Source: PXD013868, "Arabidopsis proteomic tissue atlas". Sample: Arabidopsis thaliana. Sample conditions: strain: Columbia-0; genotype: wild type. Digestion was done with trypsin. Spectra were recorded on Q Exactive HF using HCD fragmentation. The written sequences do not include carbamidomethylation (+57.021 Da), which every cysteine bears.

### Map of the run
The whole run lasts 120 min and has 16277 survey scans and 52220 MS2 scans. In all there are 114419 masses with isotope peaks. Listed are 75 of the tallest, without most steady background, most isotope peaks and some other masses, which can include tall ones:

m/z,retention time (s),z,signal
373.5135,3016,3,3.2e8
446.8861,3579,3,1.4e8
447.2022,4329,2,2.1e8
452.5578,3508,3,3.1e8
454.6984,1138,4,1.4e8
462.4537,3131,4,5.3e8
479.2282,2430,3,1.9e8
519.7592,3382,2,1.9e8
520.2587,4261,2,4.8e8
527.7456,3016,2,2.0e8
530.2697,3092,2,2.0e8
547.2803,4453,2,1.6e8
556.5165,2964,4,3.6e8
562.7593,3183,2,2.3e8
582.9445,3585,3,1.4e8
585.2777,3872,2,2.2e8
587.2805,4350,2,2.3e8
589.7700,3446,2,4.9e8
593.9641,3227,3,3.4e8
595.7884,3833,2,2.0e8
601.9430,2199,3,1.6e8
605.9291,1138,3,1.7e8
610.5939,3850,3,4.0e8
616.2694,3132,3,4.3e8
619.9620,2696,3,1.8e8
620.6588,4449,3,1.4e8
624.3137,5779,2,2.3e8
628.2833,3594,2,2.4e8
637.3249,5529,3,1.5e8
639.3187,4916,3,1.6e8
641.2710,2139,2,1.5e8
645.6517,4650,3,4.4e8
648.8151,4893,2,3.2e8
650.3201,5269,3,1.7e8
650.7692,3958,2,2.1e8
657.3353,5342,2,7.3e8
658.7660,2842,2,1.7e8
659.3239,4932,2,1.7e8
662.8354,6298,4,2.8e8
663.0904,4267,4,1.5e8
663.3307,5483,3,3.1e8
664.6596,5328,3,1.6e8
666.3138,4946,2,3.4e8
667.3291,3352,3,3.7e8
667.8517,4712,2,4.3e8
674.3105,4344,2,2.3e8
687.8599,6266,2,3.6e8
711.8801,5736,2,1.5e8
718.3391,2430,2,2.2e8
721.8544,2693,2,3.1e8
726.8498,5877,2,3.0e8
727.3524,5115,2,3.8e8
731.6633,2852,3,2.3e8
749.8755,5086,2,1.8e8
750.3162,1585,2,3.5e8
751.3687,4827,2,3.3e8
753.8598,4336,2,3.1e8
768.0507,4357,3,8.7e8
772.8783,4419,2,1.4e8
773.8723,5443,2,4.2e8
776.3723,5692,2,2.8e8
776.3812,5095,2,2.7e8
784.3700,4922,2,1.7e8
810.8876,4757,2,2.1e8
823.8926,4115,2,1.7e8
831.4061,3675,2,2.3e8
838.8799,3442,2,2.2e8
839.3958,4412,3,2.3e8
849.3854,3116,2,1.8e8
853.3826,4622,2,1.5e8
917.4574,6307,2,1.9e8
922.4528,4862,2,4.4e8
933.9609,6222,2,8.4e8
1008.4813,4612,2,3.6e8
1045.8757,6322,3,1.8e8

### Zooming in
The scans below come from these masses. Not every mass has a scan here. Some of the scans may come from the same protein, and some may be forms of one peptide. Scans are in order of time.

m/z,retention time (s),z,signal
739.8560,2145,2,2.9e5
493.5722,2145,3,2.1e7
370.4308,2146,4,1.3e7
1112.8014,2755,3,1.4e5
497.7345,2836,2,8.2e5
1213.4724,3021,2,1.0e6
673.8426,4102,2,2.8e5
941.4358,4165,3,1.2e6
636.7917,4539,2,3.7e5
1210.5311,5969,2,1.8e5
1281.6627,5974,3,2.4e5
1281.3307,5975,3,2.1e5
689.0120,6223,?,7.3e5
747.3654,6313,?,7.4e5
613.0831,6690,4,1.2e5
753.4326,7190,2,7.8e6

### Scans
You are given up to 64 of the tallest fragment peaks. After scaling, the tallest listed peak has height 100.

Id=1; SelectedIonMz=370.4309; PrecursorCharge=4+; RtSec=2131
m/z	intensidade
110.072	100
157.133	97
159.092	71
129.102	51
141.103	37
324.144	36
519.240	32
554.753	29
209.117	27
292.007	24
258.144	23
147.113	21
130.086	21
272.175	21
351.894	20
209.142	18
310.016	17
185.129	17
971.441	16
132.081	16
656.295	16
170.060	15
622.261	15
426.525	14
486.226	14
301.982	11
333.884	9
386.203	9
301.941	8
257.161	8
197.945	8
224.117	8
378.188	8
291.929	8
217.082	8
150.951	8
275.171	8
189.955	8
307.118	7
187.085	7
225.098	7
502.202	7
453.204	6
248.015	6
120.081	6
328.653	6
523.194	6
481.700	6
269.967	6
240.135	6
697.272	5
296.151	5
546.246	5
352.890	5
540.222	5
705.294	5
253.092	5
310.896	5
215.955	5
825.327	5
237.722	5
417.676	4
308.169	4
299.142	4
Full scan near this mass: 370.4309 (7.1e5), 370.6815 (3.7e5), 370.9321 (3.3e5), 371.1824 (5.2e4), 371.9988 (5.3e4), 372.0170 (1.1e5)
Fragment matches: 147.113 y(1) | 275.171 y(2) | 519.240 y(4) | 656.295 y(5) | 328.653 y(5)^2 | 378.188 y(6)^2 | 971.441 y(8) | 486.226 y(8)^2 | 554.753 y(9)^2 | 185.129 b(2) | 129.102 y(1)-18 | 130.086 y(1)-17 | 257.161 y(2)-18 | 258.144 y(2)-17 | 386.203 y(3)-18 | 546.246 y(9)-17^2 | 157.133 a(2) | 217.082 internal-SE | 225.098 internal-HS | 253.092 internal-HD | 296.151 internal-WH-28 | 324.144 internal-WH | 540.222 internal-WHSE | 110.072 immonium H | 159.092 immonium W
Proposed sequence: ALWHSEVHDEQK 0.99
From: Mitochondrial import receptor subunit TOM5 homolog (TOM5, Q9SD80)

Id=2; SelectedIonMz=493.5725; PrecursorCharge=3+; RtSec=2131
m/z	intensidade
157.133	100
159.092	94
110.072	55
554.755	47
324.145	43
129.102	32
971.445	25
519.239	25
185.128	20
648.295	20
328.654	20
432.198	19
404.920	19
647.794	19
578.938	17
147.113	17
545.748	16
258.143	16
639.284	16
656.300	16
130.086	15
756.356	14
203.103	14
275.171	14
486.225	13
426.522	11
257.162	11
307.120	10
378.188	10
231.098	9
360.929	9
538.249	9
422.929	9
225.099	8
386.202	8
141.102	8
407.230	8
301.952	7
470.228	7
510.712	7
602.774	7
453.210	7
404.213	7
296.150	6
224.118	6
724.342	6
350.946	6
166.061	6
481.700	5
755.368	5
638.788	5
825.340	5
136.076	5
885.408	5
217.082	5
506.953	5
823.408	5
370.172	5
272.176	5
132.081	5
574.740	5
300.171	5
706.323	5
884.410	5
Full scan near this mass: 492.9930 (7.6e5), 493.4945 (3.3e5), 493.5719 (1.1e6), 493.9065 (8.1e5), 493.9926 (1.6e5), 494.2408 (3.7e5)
Same neutral mass as scan 1, in a different charge state and at about the same time. Shared peaks include that scan's y(2), y(4), y(5), y(5)^2, y(6)^2, y(8), y(8)^2 and y(9)^2.
Fragment matches: 147.113 y(1) | 275.171 y(2) | 404.213 y(3) | 519.239 y(4) | 656.300 y(5) | 328.654 y(5)^2 | 755.368 y(6) | 378.188 y(6)^2 | 884.410 y(7) | 971.445 y(8) | 486.225 y(8)^2 | 554.755 y(9)^2 | 370.172 y(9)^3 | 647.794 y(10)^2 | 432.198 y(10)^3 | 185.128 b(2) | 724.342 b(6) | 823.408 b(7) | 538.249 b(9)^2 | 602.774 b(10)^2 | 129.102 y(1)-18 | 130.086 y(1)-17 | 257.162 y(2)-18 | 258.143 y(2)-17 | 386.202 y(3)-18 | 545.748 y(9)-18^2 | 638.788 y(10)-18^2 | 157.133 a(2) | 217.082 internal-SE | 225.099 internal-HS | 272.176 internal-LW-28 | 296.150 internal-WH-28 | 300.171 internal-LW | 324.145 internal-WH | 453.210 internal-HSEV | 110.072 immonium H | 159.092 immonium W | 648.295 y(10)^2+i
Proposed sequence: ALWHSEVHDEQK 0.99
From: Mitochondrial import receptor subunit TOM5 homolog (TOM5, Q9SD80)

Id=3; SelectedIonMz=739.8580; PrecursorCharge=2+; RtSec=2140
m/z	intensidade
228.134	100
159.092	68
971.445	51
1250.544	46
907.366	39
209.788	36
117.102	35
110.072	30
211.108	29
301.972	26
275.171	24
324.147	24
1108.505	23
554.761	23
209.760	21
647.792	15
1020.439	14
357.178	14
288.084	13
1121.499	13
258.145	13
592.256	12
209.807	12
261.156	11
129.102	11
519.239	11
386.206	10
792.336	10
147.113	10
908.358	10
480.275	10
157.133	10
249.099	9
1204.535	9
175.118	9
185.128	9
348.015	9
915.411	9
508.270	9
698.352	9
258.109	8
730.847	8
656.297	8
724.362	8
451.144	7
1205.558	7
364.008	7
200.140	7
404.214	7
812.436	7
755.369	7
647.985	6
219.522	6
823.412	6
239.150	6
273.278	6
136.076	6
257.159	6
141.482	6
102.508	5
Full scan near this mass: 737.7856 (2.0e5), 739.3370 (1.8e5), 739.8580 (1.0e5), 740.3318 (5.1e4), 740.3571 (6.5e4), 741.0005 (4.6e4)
Same neutral mass as scan 2, at another charge and at about the same time. Shared peaks include scan 2's y(2), y(3), y(4), y(5), y(6), y(8), y(9)^2 and y(10)^2.
Fragment matches: 147.113 y(1) | 275.171 y(2) | 404.214 y(3) | 519.239 y(4) | 656.297 y(5) | 755.369 y(6) | 971.445 y(8) | 1108.505 y(9) | 554.761 y(9)^2 | 647.792 y(10)^2 | 185.128 b(2) | 508.270 b(4) | 823.412 b(7) | 1204.535 b(10) | 129.102 y(1)-18 | 257.159 y(2)-18 | 258.145 y(2)-17 | 386.206 y(3)-18 | 157.133 a(2) | 480.275 a(4) | 730.847 p-18^2 | 110.072 immonium H | 159.092 immonium W
Proposed sequence: ALWHSEVHDEQK 0.99
From: Mitochondrial import receptor subunit TOM5 homolog (TOM5, Q9SD80)
Looks chimeric with: VQETIDAEESDNK (2+, m/z 739.34): 228.134 b(2) | 261.156 y(2) | 357.178 b(3) | 592.256 y(5) | 792.336 y(7) | 907.366 y(8) | 1121.499 y(10) | 1250.544 y(11)

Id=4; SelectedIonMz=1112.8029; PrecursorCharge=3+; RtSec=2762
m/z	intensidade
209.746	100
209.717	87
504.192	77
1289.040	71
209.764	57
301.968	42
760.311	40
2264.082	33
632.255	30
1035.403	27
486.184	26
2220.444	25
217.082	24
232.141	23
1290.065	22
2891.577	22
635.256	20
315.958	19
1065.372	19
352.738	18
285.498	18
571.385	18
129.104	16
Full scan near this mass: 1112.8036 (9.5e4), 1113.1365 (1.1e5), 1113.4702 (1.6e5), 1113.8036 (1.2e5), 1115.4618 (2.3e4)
Fragment matches: 232.141 y(2) | 1035.403 y(9) | 1289.040 y(26)^2 | 217.082 b(2) | 504.192 b(5) | 632.255 b(6) | 760.311 b(7) | 486.184 b(5)-18
Proposed sequence: DTTDAQQPAGLTSDSAHATAAGSM(+15.99)PM(+15.99)EEDADGR 0.60
From: Transcription factor GTE4 (GTE4, Q9LNC4), if the peptide is right

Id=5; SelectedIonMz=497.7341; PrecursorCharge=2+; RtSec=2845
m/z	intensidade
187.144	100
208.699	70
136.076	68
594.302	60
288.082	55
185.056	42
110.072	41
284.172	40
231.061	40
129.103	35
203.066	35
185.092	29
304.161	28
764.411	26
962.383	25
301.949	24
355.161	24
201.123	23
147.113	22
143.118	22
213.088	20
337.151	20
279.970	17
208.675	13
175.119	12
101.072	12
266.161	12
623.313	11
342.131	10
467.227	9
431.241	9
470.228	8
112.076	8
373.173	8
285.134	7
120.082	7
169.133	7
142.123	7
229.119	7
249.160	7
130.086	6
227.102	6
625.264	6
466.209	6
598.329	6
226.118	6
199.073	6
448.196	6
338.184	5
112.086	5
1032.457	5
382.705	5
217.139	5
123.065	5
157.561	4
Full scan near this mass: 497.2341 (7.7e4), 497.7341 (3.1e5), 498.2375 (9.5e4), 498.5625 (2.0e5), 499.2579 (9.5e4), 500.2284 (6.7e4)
Fragment matches: 147.113 y(1) | 284.172 y(2) | 431.241 y(3) | 594.302 y(4) | 764.411 y(6) | 382.705 y(6)^2 | 231.061 b(2) | 288.082 b(3) | 129.103 y(1)-18 | 130.086 y(1)-17 | 266.161 y(2)-18 | 203.066 a(2) | 448.196 internal-YFH | 110.072 immonium H | 120.082 immonium F | 136.076 immonium Y
Proposed sequence: DDGIYFHK 0.99
From: S-protein homolog 21 (SPH21, Q9LW22)

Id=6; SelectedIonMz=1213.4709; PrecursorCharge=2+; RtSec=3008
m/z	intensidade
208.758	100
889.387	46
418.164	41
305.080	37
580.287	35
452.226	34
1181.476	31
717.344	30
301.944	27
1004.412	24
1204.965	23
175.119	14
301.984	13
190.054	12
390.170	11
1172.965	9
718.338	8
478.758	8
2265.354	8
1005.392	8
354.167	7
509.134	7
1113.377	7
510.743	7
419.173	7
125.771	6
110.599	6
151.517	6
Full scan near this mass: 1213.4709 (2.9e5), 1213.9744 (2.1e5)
Fragment matches: 175.119 y(1) | 452.226 y(3) | 580.287 y(4) | 717.344 y(5) | 889.387 y(7) | 1004.412 y(8) | 190.054 b(1) | 305.080 b(2) | 418.164 b(3) | 354.167 b(3)-64 | 390.170 a(3) | 1181.476 p-64^2 | 1204.965 p-17^2
Proposed sequence: (+42.01)-M(+15.99)DLMNDNSNNSQDGDHQNYR 0.90
From: AT5G14540 protein (At5g14540, B9DHK3)

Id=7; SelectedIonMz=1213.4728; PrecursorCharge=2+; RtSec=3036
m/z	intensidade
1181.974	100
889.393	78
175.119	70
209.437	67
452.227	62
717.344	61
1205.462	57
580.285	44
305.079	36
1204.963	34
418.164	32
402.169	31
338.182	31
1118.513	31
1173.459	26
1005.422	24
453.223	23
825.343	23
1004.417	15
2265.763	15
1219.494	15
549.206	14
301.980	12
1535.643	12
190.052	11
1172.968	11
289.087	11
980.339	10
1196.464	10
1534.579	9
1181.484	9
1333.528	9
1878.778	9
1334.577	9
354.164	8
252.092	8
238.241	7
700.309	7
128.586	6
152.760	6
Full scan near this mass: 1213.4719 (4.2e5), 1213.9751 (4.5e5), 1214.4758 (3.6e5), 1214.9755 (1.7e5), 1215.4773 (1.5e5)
The same precursor as scan 6 and at about the same time. Shared peaks include that scan's b(2), b(3), y(1), y(3), y(4), y(5), y(7) and y(8).
Fragment matches: 175.119 y(1) | 338.182 y(2) | 452.227 y(3) | 580.285 y(4) | 717.344 y(5) | 889.393 y(7) | 1004.417 y(8) | 1219.494 y(10) | 1333.528 y(11) | 190.052 b(1) | 305.079 b(2) | 418.164 b(3) | 549.206 b(4) | 700.309 y(5)-17 | 354.164 b(3)-64 | 1204.963 p-17^2 | 1205.462 p-17^2+i
Proposed sequence: (+42.01)-M(+15.99)DLMNDNSNNSQDGDHQNYR 0.95
From: AT5G14540 protein (At5g14540, B9DHK3)

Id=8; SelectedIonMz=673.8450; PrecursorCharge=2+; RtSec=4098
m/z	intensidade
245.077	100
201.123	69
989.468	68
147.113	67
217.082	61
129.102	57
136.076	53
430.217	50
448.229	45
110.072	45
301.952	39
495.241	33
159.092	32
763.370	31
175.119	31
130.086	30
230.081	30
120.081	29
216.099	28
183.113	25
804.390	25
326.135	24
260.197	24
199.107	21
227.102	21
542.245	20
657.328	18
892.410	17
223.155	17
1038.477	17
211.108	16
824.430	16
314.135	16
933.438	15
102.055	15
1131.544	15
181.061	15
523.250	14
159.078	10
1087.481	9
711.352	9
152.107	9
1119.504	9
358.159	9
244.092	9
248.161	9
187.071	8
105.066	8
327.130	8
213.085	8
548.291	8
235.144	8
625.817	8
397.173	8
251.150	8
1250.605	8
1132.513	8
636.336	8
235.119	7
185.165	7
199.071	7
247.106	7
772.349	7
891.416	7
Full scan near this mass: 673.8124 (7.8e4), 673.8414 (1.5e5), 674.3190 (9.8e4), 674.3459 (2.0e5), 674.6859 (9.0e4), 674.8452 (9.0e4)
Fragment matches: 147.113 y(1) | 260.197 y(2) | 548.291 y(5) | 711.352 y(6) | 824.430 y(7) | 523.250 b(5) | 636.336 b(6) | 1087.481 b(10) | 129.102 y(1)-18 | 130.086 y(1)-17 | 136.076 immonium Y
Proposed sequence: PPDNVLYCGALK 0.70
From: Monocopper oxidase-like protein SKS1 (SKS1, Q8VXX5), if the peptide is right

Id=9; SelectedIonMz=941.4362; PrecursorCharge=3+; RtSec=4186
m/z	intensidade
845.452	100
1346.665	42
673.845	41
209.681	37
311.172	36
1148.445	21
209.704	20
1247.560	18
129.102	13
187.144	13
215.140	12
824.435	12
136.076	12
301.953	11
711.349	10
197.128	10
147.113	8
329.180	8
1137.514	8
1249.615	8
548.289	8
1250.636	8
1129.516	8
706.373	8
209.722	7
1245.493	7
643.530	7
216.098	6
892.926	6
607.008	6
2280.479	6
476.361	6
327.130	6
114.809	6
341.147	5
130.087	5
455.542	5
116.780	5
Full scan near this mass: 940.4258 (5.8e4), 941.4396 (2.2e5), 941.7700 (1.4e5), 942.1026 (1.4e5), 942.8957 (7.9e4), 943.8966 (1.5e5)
Fragment matches: 147.113 y(1) | 548.289 y(5) | 711.349 y(6) | 824.435 y(7) | 1249.615 y(11) | 1346.665 y(12) | 673.845 y(12)^2 | 1247.560 y(22)^2 | 215.140 b(2) | 329.180 b(3) | 129.102 y(1)-18 | 130.087 y(1)-17 | 197.128 b(2)-18 | 311.172 b(3)-18 | 1129.516 b(20)-17^2 | 187.144 a(2) | 216.098 internal-TN | 327.130 internal-PDN | 341.147 internal-NPE | 136.076 immonium Y
Proposed sequence: ITNPEEDGKTEM(+15.99)DPPDNVLYCGALK 0.90
From: Monocopper oxidase-like protein SKS1 (SKS1, Q8VXX5)

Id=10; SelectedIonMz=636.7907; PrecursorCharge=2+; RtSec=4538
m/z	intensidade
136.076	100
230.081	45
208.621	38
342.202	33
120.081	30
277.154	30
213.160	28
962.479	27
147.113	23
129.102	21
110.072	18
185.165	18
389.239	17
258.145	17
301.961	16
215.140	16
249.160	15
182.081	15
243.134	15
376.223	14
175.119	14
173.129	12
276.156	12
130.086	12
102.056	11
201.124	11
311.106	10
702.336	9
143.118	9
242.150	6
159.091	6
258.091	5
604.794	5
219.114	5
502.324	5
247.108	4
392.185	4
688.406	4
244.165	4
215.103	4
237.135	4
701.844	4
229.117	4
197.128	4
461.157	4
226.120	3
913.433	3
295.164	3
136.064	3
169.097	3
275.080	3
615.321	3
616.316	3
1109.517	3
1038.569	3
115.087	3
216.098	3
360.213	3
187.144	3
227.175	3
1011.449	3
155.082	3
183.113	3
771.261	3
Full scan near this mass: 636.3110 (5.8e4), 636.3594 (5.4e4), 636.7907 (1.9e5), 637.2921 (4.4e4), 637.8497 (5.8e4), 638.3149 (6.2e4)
Fragment matches: 147.113 y(1) | 276.156 y(2) | 389.239 y(3) | 502.324 y(4) | 688.406 y(5) | 962.479 y(7) | 1109.517 y(8) | 311.106 b(2) | 771.261 b(5) | 129.102 y(1)-18 | 130.086 y(1)-17 | 258.145 y(2)-18 | 247.108 b(2)-64 | 604.794 p-64^2 | 102.056 immonium E | 136.076 immonium Y | 159.091 immonium W
Proposed sequence: YM(+15.99)CNWLLEK 0.99
From: Asparagine--tRNA ligase, cytoplasmic 1 (SYNC1, Q9SW96)

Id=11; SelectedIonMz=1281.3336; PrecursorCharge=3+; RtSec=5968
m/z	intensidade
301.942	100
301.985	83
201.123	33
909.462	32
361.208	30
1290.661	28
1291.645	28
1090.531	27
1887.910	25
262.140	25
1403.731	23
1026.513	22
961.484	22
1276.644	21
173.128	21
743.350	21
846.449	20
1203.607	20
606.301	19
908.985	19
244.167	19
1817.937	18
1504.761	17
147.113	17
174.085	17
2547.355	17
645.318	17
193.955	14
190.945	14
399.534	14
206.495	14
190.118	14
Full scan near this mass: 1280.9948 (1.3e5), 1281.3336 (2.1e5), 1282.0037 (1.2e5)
Fragment matches: 147.113 y(1) | 262.140 y(2) | 361.208 y(3) | 846.449 y(8) | 961.484 y(9) | 1090.531 y(10) | 1203.607 y(11) | 1290.661 y(12) | 1403.731 y(13) | 1504.761 y(14) | 201.123 b(2) | 743.350 b(7) | 1026.513 b(10)-18 | 173.128 a(2) | 244.167 a(3)
Proposed sequence: SLAQEDVTTVIVDKNPIEAPSQTLSLEDGDTLVVDK selected as M+2 0.80
From: Transcription factor GTE4 (GTE4, Q9LNC4), if the peptide is right

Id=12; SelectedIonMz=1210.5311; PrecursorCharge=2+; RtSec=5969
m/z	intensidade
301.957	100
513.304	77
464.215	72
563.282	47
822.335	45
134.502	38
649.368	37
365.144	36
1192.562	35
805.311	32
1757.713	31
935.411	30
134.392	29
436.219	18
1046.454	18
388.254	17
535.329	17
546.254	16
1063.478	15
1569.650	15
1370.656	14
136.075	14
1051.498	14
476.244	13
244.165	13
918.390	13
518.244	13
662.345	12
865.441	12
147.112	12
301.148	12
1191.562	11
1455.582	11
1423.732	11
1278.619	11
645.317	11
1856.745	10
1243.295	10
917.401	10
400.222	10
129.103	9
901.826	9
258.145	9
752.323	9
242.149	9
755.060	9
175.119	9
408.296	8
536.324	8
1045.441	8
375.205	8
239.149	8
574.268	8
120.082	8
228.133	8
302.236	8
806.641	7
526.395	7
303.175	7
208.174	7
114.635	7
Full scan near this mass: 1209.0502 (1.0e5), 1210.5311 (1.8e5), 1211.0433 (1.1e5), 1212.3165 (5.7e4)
Fragment matches: 175.119 y(1) | 476.244 y(4) | 752.323 y(6) | 1569.650 y(13) | 1757.713 y(15) | 365.144 b(3) | 464.215 b(4) | 563.282 b(5) | 662.345 b(6) | 546.254 b(5)-17 | 645.317 b(6)-17 | 436.219 a(4) | 301.148 internal-SNV | 400.222 internal-SNVV | 136.075 immonium Y
Proposed sequence: YSNVVVGMNDTMENLM(+15.99)ESVDR selected as M+1 0.80; or YSNVVVGMNDTM(+15.99)ENLMESVDR selected as M+1 0.05
Too few site-determining ions to place the modification firmly.
From: Inositol-3-phosphate synthase isozyme 1 (IPS1, P42801)

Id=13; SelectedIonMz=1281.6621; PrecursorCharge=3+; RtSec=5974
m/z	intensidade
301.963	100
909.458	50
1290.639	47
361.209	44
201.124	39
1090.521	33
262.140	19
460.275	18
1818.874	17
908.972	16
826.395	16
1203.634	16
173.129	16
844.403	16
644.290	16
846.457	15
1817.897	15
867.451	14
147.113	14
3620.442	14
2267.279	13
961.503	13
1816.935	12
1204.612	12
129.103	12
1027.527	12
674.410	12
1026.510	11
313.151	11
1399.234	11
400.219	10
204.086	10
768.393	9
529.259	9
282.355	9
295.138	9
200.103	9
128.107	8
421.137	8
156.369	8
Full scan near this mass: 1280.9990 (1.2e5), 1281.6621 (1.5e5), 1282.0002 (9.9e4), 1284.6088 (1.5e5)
Fragment matches: 147.113 y(1) | 262.140 y(2) | 361.209 y(3) | 460.275 y(4) | 674.410 y(6) | 846.457 y(8) | 961.503 y(9) | 1090.521 y(10) | 1203.634 y(11) | 1290.639 y(12) | 1817.897 y(17) | 909.458 y(17)^2 | 1399.234 y(26)^2 | 201.124 b(2) | 400.219 b(4) | 529.259 b(5) | 644.290 b(6) | 844.403 b(8) | 129.103 y(1)-18 | 826.395 b(8)-18 | 1026.510 b(10)-18 | 173.129 a(2) | 200.103 internal-AQ
Proposed sequence: SLAQEDVTTVIVDKNPIEAPSQ(+0.98)TLSLEDGDTLVVDK selected as M+2 0.45; or SLAQEDVTTVIVDKNPIEAPSQTLSLEDGDTLVVDK selected as M+3 0.25; or SLAQEDVTTVIVDKN(+0.98)PIEAPSQTLSLEDGDTLVVDK selected as M+2 0.20
Either deamidation, or the instrument picked a heavier isotope.
From: Transcription factor GTE4 (GTE4, Q9LNC4)

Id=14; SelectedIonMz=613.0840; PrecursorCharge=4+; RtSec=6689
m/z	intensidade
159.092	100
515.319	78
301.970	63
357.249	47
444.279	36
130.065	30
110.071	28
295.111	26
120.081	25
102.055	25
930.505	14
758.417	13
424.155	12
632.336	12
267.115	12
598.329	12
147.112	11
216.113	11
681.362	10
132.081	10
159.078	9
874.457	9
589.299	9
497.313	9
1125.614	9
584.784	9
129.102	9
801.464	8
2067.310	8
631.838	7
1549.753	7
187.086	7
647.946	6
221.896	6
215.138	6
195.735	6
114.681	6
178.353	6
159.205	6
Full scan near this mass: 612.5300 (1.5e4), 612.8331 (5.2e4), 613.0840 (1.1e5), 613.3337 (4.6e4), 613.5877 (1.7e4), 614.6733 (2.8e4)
Fragment matches: 147.112 y(1) | 357.249 y(3) | 444.279 y(4) | 515.319 y(5) | 758.417 y(7) | 598.329 b(5) | 1125.614 b(9) | 631.838 b(10)^2 | 681.362 b(11)^2 | 874.457 b(15)^2 | 129.102 y(1)-18 | 497.313 y(5)-18 | 159.078 internal-AS | 102.055 immonium E | 110.071 immonium H | 159.092 immonium W | 632.336 b(10)^2+i
Proposed sequence: LNRVDLEWVHVLSEGWASPLK selected as M+1 0.99
From: ATP sulfurylase 4, chloroplastic (APS4, Q9S7D8)

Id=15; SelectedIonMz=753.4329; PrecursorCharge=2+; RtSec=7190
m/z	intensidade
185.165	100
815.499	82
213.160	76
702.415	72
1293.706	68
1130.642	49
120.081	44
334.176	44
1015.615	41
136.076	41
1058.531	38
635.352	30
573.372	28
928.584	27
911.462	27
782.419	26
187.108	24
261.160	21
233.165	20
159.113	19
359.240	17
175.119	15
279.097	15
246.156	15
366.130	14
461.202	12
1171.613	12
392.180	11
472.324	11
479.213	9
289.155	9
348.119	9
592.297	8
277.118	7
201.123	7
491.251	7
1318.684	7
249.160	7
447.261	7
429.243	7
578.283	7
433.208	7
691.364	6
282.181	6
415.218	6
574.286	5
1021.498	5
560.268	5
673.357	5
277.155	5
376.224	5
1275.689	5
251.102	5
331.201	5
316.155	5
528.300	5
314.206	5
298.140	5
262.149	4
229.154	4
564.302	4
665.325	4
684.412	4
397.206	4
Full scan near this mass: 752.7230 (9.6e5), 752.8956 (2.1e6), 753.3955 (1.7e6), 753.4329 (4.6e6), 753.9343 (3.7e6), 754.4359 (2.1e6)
Fragment matches: 175.119 y(1) | 246.156 y(2) | 359.240 y(3) | 472.324 y(4) | 573.372 y(5) | 702.415 y(6) | 815.499 y(7) | 928.584 y(8) | 1015.615 y(9) | 1130.642 y(10) | 1293.706 y(11) | 213.160 b(2) | 376.224 b(3) | 491.251 b(4) | 578.283 b(5) | 691.364 b(6) | 1275.689 y(11)-18 | 560.268 b(5)-18 | 673.357 b(6)-18 | 185.165 a(2) | 201.123 internal-SL | 249.160 internal-LY-28 | 251.102 internal-YD-28 | 277.155 internal-LY | 279.097 internal-YD | 314.206 internal-SLI | 348.119 internal-YDS-18 | 366.130 internal-YDS | 392.180 internal-LYD | 479.213 internal-LYDS | 136.076 immonium Y
Proposed sequence: VLYDSLIETILAR 0.99
From: Aspartic proteinase 39 (A39, Q9S9K4)

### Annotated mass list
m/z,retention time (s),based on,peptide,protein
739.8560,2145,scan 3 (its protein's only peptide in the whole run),ALWHSEVHDEQK,TOM5 (rests on one peptide)
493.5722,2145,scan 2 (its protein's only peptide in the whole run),ALWHSEVHDEQK,TOM5 (rests on one peptide)
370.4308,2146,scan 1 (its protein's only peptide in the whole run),ALWHSEVHDEQK,TOM5 (rests on one peptide)
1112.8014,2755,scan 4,DTTDAQQPAGLTSDSAHATAAGSM(+15.99)PM(+15.99)EEDADGR (uncertain),"GTE4, if the peptide is right"
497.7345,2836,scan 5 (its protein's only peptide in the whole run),DDGIYFHK,SPH21 (rests on one peptide)
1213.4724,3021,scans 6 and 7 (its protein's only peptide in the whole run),(+42.01)-M(+15.99)DLMNDNSNNSQDGDHQNYR,AT5G14540 protein (B9DHK3) (rests on one peptide)
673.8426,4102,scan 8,PPDNVLYCGALK (uncertain),"SKS1, if the peptide is right"
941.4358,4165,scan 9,ITNPEEDGKTEM(+15.99)DPPDNVLYCGALK,SKS1
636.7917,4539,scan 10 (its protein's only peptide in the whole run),YM(+15.99)CNWLLEK,SYNC1 (rests on one peptide)
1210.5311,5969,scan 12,YSNVVVGMNDTMENLM(+15.99)ESVDR selected as M+1 (site uncertain),IPS1
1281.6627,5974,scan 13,SLAQEDVTTVIVDKNPIEAPSQ(+0.98)TLSLEDGDTLVVDK selected as M+2 (uncertain),GTE4
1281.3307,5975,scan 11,SLAQEDVTTVIVDKNPIEAPSQTLSLEDGDTLVVDK selected as M+2 (uncertain),"GTE4, if the peptide is right"
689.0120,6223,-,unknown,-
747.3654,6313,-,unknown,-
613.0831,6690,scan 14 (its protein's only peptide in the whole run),LNRVDLEWVHVLSEGWASPLK selected as M+1,APS4 (rests on one peptide)
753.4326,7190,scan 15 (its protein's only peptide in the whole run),VLYDSLIETILAR,A39 (rests on one peptide)